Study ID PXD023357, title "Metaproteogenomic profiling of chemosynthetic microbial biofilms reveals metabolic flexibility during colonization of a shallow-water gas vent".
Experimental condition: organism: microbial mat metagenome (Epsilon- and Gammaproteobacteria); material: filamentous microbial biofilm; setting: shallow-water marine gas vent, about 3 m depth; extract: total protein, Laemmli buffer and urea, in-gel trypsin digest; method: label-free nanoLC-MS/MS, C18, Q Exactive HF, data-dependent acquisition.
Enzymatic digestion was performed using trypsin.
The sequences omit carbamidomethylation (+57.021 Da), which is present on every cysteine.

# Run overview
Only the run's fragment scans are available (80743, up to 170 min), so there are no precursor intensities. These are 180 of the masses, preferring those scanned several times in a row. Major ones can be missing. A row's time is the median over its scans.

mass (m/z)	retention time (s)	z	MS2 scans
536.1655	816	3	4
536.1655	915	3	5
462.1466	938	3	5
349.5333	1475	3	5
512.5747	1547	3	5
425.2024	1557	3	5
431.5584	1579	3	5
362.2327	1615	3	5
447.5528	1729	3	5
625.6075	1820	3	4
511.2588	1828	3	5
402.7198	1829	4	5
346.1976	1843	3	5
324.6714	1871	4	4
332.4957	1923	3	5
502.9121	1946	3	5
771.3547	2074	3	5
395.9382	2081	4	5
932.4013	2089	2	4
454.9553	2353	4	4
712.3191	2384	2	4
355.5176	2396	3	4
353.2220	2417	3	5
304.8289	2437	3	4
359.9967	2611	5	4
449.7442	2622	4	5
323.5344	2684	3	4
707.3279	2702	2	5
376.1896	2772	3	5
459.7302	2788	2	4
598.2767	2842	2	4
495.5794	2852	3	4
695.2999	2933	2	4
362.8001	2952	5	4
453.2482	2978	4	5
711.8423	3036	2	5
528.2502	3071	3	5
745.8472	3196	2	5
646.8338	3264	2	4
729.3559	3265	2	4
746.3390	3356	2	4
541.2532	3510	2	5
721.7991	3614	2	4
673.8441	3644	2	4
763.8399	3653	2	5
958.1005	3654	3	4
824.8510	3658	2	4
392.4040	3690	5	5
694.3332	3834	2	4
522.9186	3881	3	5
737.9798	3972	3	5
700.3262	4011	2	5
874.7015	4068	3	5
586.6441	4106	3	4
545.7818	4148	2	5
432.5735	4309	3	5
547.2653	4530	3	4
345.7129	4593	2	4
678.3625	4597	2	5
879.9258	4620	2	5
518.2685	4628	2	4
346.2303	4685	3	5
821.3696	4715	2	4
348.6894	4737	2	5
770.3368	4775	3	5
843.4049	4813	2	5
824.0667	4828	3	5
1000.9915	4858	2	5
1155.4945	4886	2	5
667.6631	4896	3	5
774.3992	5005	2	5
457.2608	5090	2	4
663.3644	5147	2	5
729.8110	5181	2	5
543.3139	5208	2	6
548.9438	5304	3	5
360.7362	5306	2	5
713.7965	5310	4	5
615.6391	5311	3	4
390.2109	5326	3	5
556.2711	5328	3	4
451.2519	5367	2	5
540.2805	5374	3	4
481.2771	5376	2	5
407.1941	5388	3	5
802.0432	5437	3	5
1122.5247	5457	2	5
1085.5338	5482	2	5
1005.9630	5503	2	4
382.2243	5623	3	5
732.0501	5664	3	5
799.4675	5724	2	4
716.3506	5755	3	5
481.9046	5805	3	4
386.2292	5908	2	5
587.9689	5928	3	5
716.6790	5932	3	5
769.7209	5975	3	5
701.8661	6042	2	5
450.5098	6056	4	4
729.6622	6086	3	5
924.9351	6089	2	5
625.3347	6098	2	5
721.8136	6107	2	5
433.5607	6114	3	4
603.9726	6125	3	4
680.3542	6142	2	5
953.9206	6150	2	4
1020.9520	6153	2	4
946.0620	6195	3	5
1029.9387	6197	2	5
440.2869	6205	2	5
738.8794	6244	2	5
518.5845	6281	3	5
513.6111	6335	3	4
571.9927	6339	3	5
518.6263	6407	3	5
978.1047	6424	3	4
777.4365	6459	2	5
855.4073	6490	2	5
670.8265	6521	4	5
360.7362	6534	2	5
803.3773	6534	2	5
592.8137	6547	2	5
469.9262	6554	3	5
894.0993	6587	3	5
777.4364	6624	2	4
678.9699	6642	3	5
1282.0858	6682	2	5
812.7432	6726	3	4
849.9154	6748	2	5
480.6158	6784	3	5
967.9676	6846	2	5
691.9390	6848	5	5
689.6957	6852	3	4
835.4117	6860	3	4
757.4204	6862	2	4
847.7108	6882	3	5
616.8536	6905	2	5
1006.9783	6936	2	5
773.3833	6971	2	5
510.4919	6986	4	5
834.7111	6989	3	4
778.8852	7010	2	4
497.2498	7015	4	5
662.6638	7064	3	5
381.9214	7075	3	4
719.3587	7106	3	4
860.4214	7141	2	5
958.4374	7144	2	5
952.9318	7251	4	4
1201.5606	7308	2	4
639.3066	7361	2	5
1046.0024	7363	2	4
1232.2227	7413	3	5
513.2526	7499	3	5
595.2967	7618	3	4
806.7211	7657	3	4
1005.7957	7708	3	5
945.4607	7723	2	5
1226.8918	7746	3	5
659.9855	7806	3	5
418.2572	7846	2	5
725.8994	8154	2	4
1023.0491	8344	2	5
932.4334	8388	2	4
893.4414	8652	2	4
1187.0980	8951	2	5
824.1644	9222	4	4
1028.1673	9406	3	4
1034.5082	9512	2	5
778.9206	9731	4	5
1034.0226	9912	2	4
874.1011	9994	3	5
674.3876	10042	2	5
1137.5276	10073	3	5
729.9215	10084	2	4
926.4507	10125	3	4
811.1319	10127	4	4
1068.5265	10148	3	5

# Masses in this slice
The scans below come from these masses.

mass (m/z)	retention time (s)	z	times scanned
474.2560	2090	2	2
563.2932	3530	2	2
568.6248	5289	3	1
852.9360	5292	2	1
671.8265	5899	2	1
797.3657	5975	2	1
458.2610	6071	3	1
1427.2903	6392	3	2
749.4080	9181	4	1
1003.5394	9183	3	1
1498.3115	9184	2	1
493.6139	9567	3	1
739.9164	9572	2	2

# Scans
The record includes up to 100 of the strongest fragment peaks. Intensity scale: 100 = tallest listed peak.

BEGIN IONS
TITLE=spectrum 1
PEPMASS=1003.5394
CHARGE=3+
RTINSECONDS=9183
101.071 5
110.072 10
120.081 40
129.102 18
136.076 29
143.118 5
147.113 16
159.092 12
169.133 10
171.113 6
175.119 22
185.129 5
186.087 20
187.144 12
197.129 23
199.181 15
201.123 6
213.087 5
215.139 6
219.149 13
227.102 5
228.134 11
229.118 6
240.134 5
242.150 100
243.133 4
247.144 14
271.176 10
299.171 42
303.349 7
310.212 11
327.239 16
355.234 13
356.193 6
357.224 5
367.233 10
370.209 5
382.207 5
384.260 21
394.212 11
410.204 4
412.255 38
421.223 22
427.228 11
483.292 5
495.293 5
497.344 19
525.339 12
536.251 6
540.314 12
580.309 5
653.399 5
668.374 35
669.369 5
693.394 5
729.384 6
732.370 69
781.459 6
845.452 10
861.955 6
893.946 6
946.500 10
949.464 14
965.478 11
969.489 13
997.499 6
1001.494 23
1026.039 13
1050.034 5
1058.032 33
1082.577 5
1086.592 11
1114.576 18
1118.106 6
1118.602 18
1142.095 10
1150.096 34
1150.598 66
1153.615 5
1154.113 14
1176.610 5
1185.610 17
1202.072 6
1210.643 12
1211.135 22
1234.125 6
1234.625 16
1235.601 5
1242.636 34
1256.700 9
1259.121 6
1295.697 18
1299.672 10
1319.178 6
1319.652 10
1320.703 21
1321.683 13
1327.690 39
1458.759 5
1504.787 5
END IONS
Peptide matches:
#1 GALIGINAAILSQTGGNHGIGFTIPVDM[Oxidation]VR 0.99
What each peak is: {"a2+": 101.071, "imm H": 110.072, "imm F": 120.081, "int. IG-CO": 143.118, "int. PV-CO": 169.133, "int. IG": 171.113, "y1+": 175.119, "int. AL": 185.129, "int. NA": 186.087, "int. TI-CO": 187.144, "int. PV": 197.129, "int. LS": 201.123, "int. TI": 215.139, "int. IN": 228.134, "b3+": 242.150, "int. INA": 299.171, "int. IPV": 310.212, "a4+": 327.239, "b4+": 355.234, "int. GINA": 356.193, "y3-CH4SO+": 357.224, "int. INAA": 370.209, "a5+": 384.260, "b5+": 412.255, "y3+": 421.223, "a6+": 497.344, "b6+": 525.339, "y4+": 536.251, "y6-CH4SO+": 668.374, "b8-NH3+": 693.394, "y13++": 729.384, "y6+": 732.370, "b9+": 781.459, "y7+": 845.452, "y17-CH4SO++": 861.955, "y17++": 893.946, "y8+": 946.500, "y18-NH3++": 949.464, "y19-CH4SO++": 969.489, "y19++": 1001.494, "y20-CH4SO++": 1026.039, "y20++": 1058.032, "b23++": 1082.577, "y10-CH4SO+": 1086.592, "y21++": 1114.576, "y22++": 1150.096, "y10+": 1150.598, "y23-CH4SO++": 1153.615, "y23-H2O++": 1176.610, "y23++": 1185.610, "y24-CH4SO++": 1210.643, "y24-CH4SO++ isotope": 1211.135, "y24-NH3++": 1234.125, "y24-NH3++ isotope": 1234.625, "y24++": 1242.636, "y12-CH4SO+": 1256.700, "y26-CH4SO++": 1295.697, "y26-NH3++": 1319.178, "y12+": 1320.703, "y26++": 1327.690}

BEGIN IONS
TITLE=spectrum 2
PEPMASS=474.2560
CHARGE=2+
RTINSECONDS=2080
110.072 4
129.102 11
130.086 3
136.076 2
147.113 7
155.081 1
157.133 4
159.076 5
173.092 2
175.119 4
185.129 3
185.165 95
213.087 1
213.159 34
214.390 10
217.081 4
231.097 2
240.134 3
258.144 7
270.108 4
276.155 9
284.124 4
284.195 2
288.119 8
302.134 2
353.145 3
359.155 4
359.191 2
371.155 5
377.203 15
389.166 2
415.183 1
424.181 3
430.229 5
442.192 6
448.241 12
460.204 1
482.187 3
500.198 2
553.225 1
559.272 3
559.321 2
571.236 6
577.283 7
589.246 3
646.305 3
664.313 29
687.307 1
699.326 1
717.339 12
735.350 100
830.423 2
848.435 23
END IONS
Peptide matches: not identified

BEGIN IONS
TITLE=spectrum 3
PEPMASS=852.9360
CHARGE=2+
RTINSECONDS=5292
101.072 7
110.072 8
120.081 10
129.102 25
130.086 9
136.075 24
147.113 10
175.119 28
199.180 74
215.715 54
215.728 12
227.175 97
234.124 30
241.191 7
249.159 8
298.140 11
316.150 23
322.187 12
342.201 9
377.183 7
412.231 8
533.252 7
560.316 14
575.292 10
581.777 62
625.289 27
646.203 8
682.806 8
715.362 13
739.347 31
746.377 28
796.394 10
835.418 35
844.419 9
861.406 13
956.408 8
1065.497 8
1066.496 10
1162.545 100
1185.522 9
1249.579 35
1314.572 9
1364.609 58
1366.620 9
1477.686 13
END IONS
Peptide matches:
#1 ILIDSPGFDADEQRK at M+1 0.99
What each peak is: {"imm Q": 101.072, "imm F": 120.081, "y1-H2O+": 129.102, "y1-NH3+": 130.086, "y1+": 147.113, "a2+": 199.180, "b2+": 227.175, "int. IDS-H2O": 298.140, "int. IDS": 316.150, "int. LID": 342.201, "y9++": 533.252, "y4+": 560.316, "y10++": 581.777, "y11++": 625.289, "y12++": 682.806, "y13++": 739.347, "y6+": 746.377, "y7+": 861.406, "y9+": 1065.497, "y9+ isotope": 1066.496, "y10+": 1162.545, "y11+": 1249.579, "y12+": 1364.609, "y13+": 1477.686}

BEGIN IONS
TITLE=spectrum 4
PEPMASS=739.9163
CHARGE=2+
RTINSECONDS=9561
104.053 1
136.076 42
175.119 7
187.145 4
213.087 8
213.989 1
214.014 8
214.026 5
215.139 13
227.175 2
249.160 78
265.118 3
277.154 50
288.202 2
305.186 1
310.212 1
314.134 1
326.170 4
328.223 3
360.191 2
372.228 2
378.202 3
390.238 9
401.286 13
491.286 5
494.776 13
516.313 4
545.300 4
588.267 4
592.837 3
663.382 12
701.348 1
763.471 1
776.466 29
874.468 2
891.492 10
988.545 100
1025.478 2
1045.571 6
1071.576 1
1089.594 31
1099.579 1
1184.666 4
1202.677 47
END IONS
Peptide matches:
#1 YILTPDIFDILR 0.98
What each peak is: {"imm Y": 136.076, "y1+": 175.119, "int. LT-CO": 187.145, "int. PD": 213.087, "int. LT": 215.139, "int. IL": 227.175, "a2+": 249.160, "b2+": 277.154, "y2+": 288.202, "int. ILT-H2O": 310.212, "int. TPD": 314.134, "int. PDI": 326.170, "int. ILT": 328.223, "b3-H2O+": 372.228, "b3+": 390.238, "y3+": 401.286, "b4+": 491.286, "y8++": 494.776, "y4+": 516.313, "y9++": 545.300, "int. PDIFD": 588.267, "y10-H2O++": 592.837, "y5+": 663.382, "int. PDIFDI": 701.348, "y6+": 776.466, "y7-NH3+": 874.468, "y7+": 891.492, "y8+": 988.545, "y9-H2O+": 1071.576, "y9+": 1089.594, "y10-H2O+": 1184.666, "y10+": 1202.677}

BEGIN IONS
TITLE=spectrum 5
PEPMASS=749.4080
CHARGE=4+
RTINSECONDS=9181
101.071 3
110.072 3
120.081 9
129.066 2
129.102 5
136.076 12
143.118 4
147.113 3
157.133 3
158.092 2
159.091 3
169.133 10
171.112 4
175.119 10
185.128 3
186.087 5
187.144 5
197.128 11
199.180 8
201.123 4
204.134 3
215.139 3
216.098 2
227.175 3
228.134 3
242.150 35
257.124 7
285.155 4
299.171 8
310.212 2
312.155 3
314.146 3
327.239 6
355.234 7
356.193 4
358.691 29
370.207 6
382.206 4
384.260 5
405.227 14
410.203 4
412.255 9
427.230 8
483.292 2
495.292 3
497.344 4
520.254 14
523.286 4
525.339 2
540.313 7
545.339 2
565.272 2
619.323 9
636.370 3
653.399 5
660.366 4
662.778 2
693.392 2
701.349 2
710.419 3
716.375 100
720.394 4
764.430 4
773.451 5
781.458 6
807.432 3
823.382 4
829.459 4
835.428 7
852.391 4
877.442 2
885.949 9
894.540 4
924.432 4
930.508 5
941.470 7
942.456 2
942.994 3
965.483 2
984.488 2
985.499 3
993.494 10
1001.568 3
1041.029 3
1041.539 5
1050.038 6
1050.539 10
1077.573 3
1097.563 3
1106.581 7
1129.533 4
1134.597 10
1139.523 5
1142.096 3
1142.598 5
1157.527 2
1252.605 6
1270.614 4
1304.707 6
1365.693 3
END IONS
Peptide matches:
#1 GALIGINAAILSQTGGNHGIGFTIPVDMVR at M+2 0.99
What each peak is: {"a2+": 101.071, "imm H": 110.072, "imm F": 120.081, "b2+": 129.066, "int. IG-CO": 143.118, "int. AL-CO": 157.133, "y1-NH3+": 158.092, "int. PV-CO": 169.133, "int. IG": 171.112, "y1+": 175.119, "int. AL": 185.128, "int. NA": 186.087, "int. TI-CO": 187.144, "int. PV": 197.128, "int. LI-CO": 199.180, "int. LS": 201.123, "int. TI": 215.139, "int. SQ": 216.098, "int. LI": 227.175, "int. IN": 228.134, "b3+": 242.150, "int. NAA": 257.124, "int. GIN": 285.155, "int. INA": 299.171, "int. IPV": 310.212, "int. PVD": 312.155, "a4+": 327.239, "b4+": 355.234, "int. GINA": 356.193, "y6++": 358.691, "int. INAA": 370.207, "a5+": 384.260, "y3+": 405.227, "b5+": 412.255, "a6+": 497.344, "y4+": 520.254, "b6+": 525.339, "y5+": 619.323, "b8-NH3+": 693.392, "b8+": 710.419, "y6+": 716.375, "b9-NH3+": 764.430, "b9+": 781.458, "y7+": 829.459, "y16++": 835.428, "y17-NH3++": 877.442, "y17++": 885.949, "b10+": 894.540, "y8+": 930.508, "y18-NH3++": 941.470, "y19-H2O++": 984.488, "y19++": 993.494, "y20-H2O++": 1041.029, "y20-H2O++ isotope": 1041.539, "y20++": 1050.038, "y20++ isotope": 1050.539, "y9+": 1077.573, "y21++": 1106.581, "y10+": 1134.597, "y22++": 1142.096, "y22++ isotope": 1142.598, "y12+": 1304.707}

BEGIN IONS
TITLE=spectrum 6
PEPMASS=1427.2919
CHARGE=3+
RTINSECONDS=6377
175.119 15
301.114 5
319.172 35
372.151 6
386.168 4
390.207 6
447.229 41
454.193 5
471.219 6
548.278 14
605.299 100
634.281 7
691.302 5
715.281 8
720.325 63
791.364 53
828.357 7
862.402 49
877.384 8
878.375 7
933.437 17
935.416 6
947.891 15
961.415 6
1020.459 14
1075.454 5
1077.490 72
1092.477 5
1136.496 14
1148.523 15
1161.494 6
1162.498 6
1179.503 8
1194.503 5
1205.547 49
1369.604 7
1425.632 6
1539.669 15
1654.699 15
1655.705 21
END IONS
Peptide matches: unknown

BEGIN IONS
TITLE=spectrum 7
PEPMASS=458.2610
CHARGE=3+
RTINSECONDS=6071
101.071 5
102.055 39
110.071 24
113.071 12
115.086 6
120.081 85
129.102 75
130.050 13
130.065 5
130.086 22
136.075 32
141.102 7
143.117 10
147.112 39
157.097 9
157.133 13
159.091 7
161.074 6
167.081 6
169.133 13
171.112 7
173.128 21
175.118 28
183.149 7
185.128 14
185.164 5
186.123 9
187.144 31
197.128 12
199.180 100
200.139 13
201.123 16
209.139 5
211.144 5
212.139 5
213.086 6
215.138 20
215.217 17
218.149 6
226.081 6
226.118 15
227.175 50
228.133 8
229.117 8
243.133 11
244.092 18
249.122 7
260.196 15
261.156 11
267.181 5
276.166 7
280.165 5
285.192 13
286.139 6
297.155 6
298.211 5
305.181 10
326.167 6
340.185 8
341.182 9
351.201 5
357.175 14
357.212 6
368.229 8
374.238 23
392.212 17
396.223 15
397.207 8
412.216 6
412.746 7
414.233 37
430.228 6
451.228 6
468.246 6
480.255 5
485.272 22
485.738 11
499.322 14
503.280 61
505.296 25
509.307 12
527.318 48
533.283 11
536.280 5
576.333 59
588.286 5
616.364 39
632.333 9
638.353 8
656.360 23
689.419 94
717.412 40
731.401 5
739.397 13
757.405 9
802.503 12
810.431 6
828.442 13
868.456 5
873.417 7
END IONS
Peptide matches:
#1 KGVELETLENLK 0.99
What each peak is: {"imm E": 102.055, "y1-H2O+": 129.102, "y1-NH3+": 130.086, "y1+": 147.112, "b2+": 186.123, "y2+": 260.196, "b3-H2O+": 267.181, "b3+": 285.192, "int. GVE": 286.139, "int. LEN": 357.175, "y3-NH3+": 357.212, "y3+": 374.238, "b4-H2O+": 396.223, "b4-NH3+": 397.207, "b4+": 414.233, "y4-H2O+": 485.272, "a5+": 499.322, "y4+": 503.280, "b5-H2O+": 509.307, "b5+": 527.318, "y9-NH3++": 536.280, "y5+": 616.364, "b6-H2O+": 638.353, "b6+": 656.360, "y6+": 717.412, "b7-H2O+": 739.397, "b7+": 757.405, "y7-H2O+": 828.442}

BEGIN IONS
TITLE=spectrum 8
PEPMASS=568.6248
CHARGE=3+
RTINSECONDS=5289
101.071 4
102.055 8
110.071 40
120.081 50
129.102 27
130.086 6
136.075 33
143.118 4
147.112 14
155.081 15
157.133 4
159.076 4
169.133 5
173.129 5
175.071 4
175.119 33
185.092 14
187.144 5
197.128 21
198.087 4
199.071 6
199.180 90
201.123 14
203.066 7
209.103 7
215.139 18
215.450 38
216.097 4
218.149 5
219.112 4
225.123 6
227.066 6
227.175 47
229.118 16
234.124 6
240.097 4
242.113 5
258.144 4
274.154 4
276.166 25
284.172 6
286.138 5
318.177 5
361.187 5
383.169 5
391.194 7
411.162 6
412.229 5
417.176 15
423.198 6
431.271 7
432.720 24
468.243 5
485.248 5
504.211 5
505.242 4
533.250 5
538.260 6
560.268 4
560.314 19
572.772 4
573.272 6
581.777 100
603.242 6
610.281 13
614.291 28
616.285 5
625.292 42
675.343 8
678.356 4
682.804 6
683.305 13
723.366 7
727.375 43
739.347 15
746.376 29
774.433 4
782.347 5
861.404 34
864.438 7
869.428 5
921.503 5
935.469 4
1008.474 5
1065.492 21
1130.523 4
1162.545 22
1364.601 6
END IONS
Peptide matches:
#1 ILIDSPGFDADEQRK 0.99
What each peak is: {"imm Q": 101.071, "imm E": 102.055, "imm F": 120.081, "y1-H2O+": 129.102, "y1-NH3+": 130.086, "y1+": 147.112, "int. PG": 155.081, "int. DS-CO": 175.071, "int. SP": 185.092, "a2+": 199.180, "int. ID-CO": 201.123, "int. DS": 203.066, "b2+": 227.175, "int. ID": 229.118, "int. SPG": 242.113, "int. PGFD": 417.176, "y3+": 431.271, "y9++": 533.250, "y4+": 560.314, "y10-H2O++": 572.772, "y10-H2O++ isotope": 573.272, "y10++": 581.777, "int. PGFDAD": 603.242, "y11-H2O++": 616.285, "y11++": 625.292, "y5+": 675.343, "y12++": 682.804, "y13++": 739.347, "y6+": 746.376, "y7+": 861.404, "y8+": 1008.474, "y9+": 1065.492, "y10+": 1162.545, "y12+": 1364.601}

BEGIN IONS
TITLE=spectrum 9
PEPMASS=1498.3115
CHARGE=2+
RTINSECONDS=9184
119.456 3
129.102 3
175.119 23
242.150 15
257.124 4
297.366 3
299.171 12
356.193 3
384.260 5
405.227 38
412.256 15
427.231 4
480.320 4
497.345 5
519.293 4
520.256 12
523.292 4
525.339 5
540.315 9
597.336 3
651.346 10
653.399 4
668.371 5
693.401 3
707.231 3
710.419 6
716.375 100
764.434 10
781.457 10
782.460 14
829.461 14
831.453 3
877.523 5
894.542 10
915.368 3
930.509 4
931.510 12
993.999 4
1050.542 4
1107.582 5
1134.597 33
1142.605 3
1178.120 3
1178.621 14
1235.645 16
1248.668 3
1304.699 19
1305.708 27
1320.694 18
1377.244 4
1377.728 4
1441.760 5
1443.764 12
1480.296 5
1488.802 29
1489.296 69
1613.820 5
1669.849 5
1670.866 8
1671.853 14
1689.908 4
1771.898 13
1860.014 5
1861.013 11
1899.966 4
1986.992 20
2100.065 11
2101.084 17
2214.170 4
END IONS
Peptide matches:
#1 GALIGINAAILSQTGGN[Deamidated]HGIGFTIPVDMVR at M+2 0.80
#2 GALIGINAAILSQ[Deamidated]TGGNHGIGFTIPVDMVR at M+2 0.05
What each peak is (first sequence): {"y1+": 175.119, "b3+": 242.150, "int. NAA": 257.124, "int. INA": 299.171, "int. GINA": 356.193, "a5+": 384.260, "y3+": 405.227, "b5+": 412.256, "a6+": 497.345, "y4+": 520.256, "b6+": 525.339, "b8-NH3+": 693.401, "b8+": 710.419, "y6+": 716.375, "b9-NH3+": 764.434, "b9+": 781.457, "b9+ isotope": 782.460, "y7+": 829.461, "b10-NH3+": 877.523, "b10+": 894.542, "y8+": 930.509, "y8+ isotope": 931.510, "y19++": 993.999, "y20++": 1050.542, "y10+": 1134.597, "y22++": 1142.605, "y23++": 1178.120, "y23++ isotope": 1178.621, "y12+": 1304.699, "y12+ isotope": 1305.708, "y13+": 1441.760, "prec-NH3++": 1488.802, "prec-NH3++ isotope": 1489.296, "y15+": 1613.820, "b18-H2O+": 1671.853, "b18+": 1689.908, "y17+": 1771.898, "b20+": 1860.014, "b20+ isotope": 1861.013, "y18+": 1899.966, "y19+": 1986.992, "y20+": 2100.065, "y20+ isotope": 2101.084}

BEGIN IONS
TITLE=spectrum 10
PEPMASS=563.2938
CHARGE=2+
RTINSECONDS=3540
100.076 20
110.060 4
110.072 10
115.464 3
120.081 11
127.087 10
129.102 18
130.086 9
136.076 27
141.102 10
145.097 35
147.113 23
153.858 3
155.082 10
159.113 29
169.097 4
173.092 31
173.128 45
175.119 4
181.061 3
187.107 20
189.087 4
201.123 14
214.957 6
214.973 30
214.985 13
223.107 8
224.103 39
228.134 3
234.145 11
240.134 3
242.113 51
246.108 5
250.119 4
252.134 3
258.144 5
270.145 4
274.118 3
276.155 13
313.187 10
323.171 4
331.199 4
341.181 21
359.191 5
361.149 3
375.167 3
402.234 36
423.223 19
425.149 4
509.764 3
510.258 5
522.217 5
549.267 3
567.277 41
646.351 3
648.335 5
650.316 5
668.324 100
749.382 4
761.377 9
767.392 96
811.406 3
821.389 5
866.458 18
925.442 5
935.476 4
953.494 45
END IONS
Peptide matches:
#1 ATSVVTGSFEK 0.99
What each peak is: {"imm F": 120.081, "y1-H2O+": 129.102, "y1-NH3+": 130.086, "a2+": 145.097, "y1+": 147.113, "b2-H2O+": 155.082, "int. SV-CO": 159.113, "int. SV-H2O": 169.097, "b2+": 173.092, "int. SV": 187.107, "int. TS": 189.087, "b3-H2O+": 242.113, "int. TGS": 246.108, "y2-H2O+": 258.144, "y2+": 276.155, "a4+": 331.199, "b4-H2O+": 341.181, "b4+": 359.191, "y3+": 423.223, "y4+": 510.258, "y5-H2O+": 549.267, "y5+": 567.277, "y6-H2O+": 650.316, "y6+": 668.324, "y7-H2O+": 749.382, "y7+": 767.392, "y8+": 866.458, "y9-H2O+": 935.476, "y9+": 953.494}
Apparently also in the isolation window: SLNYM[Oxidation]VPASK (2+, m/z 563.28): b2+ 201.123, y2+ 234.145, y4+ 402.234, y6+ 648.335, y7+ 811.406, b7+ 821.389, y8+ 925.442

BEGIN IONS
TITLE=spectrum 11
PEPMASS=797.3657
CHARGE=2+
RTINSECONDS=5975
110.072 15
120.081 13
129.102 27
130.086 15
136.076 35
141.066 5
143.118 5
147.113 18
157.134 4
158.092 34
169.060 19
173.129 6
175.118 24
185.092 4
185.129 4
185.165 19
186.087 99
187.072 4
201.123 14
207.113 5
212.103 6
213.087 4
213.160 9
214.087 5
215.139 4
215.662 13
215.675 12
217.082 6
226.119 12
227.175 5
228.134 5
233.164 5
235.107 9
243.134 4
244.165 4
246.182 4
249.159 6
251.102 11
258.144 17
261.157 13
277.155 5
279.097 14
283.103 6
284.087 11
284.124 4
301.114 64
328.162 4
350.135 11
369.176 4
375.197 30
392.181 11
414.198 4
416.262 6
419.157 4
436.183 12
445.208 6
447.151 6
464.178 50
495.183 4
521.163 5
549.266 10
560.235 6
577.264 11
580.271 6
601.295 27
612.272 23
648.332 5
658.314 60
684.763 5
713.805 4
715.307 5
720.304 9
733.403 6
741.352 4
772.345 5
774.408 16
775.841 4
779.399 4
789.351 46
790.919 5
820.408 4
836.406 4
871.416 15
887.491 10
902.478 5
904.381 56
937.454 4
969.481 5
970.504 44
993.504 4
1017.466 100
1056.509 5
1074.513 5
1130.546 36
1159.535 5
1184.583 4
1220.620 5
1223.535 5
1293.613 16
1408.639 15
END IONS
Peptide matches:
#1 NADYIIDMGPEGGNK 0.99
What each peak is: {"y1-H2O+": 129.102, "y1-NH3+": 130.086, "imm Y": 136.076, "y1+": 147.113, "a2+": 158.092, "b2-NH3+": 169.060, "b2+": 186.087, "int. AD": 187.072, "int. II": 227.175, "int. YI-CO": 249.159, "int. DY-CO": 251.102, "y2+": 261.157, "int. YI": 277.155, "int. DY": 279.097, "b3-H2O+": 283.103, "b3-NH3+": 284.087, "int. GPE": 284.124, "b3+": 301.114, "int. ADY": 350.135, "y4+": 375.197, "int. DYI": 392.181, "a4+": 436.183, "b4-NH3+": 447.151, "b4+": 464.178, "a5+": 549.266, "b5-NH3+": 560.235, "b5+": 577.264, "y6+": 601.295, "y7+": 658.314, "y8+": 789.351, "y9+": 904.381, "y10+": 1017.466, "y11+": 1130.546, "y12+": 1293.613, "y13+": 1408.639}

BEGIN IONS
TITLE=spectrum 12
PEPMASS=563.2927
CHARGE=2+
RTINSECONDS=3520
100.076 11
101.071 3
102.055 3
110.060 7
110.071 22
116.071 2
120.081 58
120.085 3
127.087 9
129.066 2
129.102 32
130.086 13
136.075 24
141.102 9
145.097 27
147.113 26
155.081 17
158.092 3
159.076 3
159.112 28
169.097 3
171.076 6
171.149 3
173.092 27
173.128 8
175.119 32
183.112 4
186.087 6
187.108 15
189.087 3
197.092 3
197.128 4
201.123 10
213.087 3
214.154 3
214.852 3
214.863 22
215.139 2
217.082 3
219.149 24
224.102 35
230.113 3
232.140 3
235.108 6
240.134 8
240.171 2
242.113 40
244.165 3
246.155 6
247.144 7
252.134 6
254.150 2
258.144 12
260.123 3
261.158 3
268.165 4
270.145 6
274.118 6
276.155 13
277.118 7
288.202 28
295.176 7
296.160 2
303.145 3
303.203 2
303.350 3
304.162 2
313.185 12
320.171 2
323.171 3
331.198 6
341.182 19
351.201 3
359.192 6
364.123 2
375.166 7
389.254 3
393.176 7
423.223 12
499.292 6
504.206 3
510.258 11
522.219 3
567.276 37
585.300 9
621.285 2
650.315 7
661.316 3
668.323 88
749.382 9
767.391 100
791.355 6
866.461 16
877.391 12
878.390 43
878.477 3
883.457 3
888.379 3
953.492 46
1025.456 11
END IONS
Same precursor as scan 10 and at about the same time. Shared peaks include that scan's y2+, y3+, y4+, y5+, y6+, y7+, y8+ and y9+.
Peptide matches:
#1 ATSVVTGSFEK 0.99
What each peak is: {"imm E": 102.055, "imm F": 120.081, "y1-H2O+": 129.102, "y1-NH3+": 130.086, "a2+": 145.097, "y1+": 147.113, "b2-H2O+": 155.081, "int. TG": 159.076, "int. SV-CO": 159.112, "int. SV-H2O": 169.097, "int. TS-H2O": 171.076, "b2+": 173.092, "int. VT-CO": 173.128, "int. VT-H2O": 183.112, "int. SV": 187.108, "int. TS": 189.087, "int. VT": 201.123, "int. SF": 235.108, "b3-H2O+": 242.113, "y2-H2O+": 258.144, "b3+": 260.123, "y2+": 276.155, "int. FE": 277.118, "a4+": 331.198, "b4-H2O+": 341.182, "b4+": 359.192, "int. TGSF": 393.176, "y3+": 423.223, "y4+": 510.258, "y5+": 567.276, "y6-H2O+": 650.315, "y6+": 668.323, "y7-H2O+": 749.382, "y7+": 767.391, "y8+": 866.461, "y9+": 953.492}

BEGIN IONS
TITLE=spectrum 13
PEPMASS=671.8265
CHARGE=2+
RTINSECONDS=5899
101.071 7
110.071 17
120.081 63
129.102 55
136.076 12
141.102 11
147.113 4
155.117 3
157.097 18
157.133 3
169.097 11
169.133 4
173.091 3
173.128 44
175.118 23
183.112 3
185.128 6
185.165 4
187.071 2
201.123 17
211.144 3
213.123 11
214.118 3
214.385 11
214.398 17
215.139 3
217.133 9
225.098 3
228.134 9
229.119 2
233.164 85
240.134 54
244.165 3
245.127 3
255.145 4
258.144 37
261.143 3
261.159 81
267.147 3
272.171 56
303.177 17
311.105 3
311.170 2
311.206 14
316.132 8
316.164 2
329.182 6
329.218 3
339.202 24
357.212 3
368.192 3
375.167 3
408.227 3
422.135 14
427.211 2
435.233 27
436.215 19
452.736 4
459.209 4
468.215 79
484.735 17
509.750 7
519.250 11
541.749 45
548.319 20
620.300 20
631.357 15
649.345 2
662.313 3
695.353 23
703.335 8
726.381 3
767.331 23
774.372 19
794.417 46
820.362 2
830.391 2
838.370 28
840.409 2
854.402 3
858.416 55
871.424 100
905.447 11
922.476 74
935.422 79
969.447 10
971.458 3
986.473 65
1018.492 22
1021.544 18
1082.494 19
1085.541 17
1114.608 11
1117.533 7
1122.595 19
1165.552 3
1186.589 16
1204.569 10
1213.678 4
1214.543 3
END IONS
Peptide matches:
#1 LFFPAM[Oxidation]TSEQR 0.99
What each peak is: {"imm Q": 101.071, "imm F": 120.081, "y1+": 175.118, "a2+": 233.164, "b2+": 261.159, "y2+": 303.177, "int. PAM[Oxidation]": 316.132, "int. FPA": 316.164, "y6-H2O++": 375.167, "b3+": 408.227, "y8-CH4SO++": 436.215, "y8-H2O++": 459.209, "y8++": 468.215, "y9-CH4SO++": 509.750, "y4+": 519.250, "y9++": 541.749, "y5+": 620.300, "y6-CH4SO+": 703.335, "y6+": 767.331, "y7-CH4SO+": 774.372, "y7-H2O+": 820.362, "y7+": 838.370, "y8-CH4SO+": 871.424, "y8+": 935.422, "y9-CH4SO+": 1018.492, "y9+": 1082.494}

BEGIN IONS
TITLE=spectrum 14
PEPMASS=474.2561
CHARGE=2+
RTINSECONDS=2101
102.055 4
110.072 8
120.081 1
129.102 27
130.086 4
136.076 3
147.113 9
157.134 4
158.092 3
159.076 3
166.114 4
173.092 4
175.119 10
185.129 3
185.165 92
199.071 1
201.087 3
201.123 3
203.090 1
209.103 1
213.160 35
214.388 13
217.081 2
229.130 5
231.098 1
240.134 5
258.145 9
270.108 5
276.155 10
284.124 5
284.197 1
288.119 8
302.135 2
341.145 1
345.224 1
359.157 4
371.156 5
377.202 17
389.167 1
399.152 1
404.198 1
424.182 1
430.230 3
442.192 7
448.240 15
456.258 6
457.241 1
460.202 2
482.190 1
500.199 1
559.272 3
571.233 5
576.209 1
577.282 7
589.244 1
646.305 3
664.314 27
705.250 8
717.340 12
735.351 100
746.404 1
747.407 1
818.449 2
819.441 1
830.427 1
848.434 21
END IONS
Peptide matches: unidentified

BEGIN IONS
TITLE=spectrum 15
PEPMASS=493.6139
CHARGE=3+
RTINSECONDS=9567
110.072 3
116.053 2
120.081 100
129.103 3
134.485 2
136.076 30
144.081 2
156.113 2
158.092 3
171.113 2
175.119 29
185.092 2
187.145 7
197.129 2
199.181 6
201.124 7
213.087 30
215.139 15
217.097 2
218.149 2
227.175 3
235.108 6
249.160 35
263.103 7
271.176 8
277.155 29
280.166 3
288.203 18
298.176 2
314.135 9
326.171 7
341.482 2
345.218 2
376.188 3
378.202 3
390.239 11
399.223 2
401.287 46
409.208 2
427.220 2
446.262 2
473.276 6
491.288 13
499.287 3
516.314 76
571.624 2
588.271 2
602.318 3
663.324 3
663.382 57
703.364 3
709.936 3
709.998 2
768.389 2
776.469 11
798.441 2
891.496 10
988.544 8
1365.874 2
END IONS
Same neutral mass as scan 4, in a different charge state and at about the same time. Shared peaks include scan 4's y1+, y2+, y3+, y4+, y5+, y6+, y7+ and y8+.
Peptide matches:
#1 YILTPDIFDILR 0.98
What each peak is: {"imm F": 120.081, "imm Y": 136.076, "y1-NH3+": 158.092, "y1+": 175.119, "int. PD-CO": 185.092, "int. LT-CO": 187.145, "int. LT-H2O": 197.129, "int. IL-CO": 199.181, "int. PD": 213.087, "int. LT": 215.139, "int. IL": 227.175, "int. FD-CO": 235.108, "a2+": 249.160, "int. FD": 263.103, "y2-NH3+": 271.176, "b2+": 277.155, "y2+": 288.203, "int. TPD": 314.135, "int. PDI": 326.171, "int. DIF": 376.188, "b3+": 390.239, "y3+": 401.287, "int. LTPD": 427.220, "b4-H2O+": 473.276, "b4+": 491.288, "y4-NH3+": 499.287, "y4+": 516.314, "int. PDIFD": 588.271, "y5+": 663.382, "b6+": 703.364, "y6+": 776.469, "b7-H2O+": 798.441, "y7+": 891.496, "y8+": 988.544}

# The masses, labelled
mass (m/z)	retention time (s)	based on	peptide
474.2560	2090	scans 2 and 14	no label
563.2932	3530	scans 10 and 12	ATSVVTGSFEK
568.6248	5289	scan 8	ILIDSPGFDADEQRK
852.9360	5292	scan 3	ILIDSPGFDADEQRK at M+1
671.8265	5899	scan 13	LFFPAM[Oxidation]TSEQR
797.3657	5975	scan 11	NADYIIDMGPEGGNK
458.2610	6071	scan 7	KGVELETLENLK
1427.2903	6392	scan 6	no label
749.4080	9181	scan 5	GALIGINAAILSQTGGNHGIGFTIPVDMVR at M+2
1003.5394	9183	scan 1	GALIGINAAILSQTGGNHGIGFTIPVDM[Oxidation]VR
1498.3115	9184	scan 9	GALIGINAAILSQTGGN[Deamidated]HGIGFTIPVDMVR at M+2 (uncertain)
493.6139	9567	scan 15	YILTPDIFDILR
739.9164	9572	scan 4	YILTPDIFDILR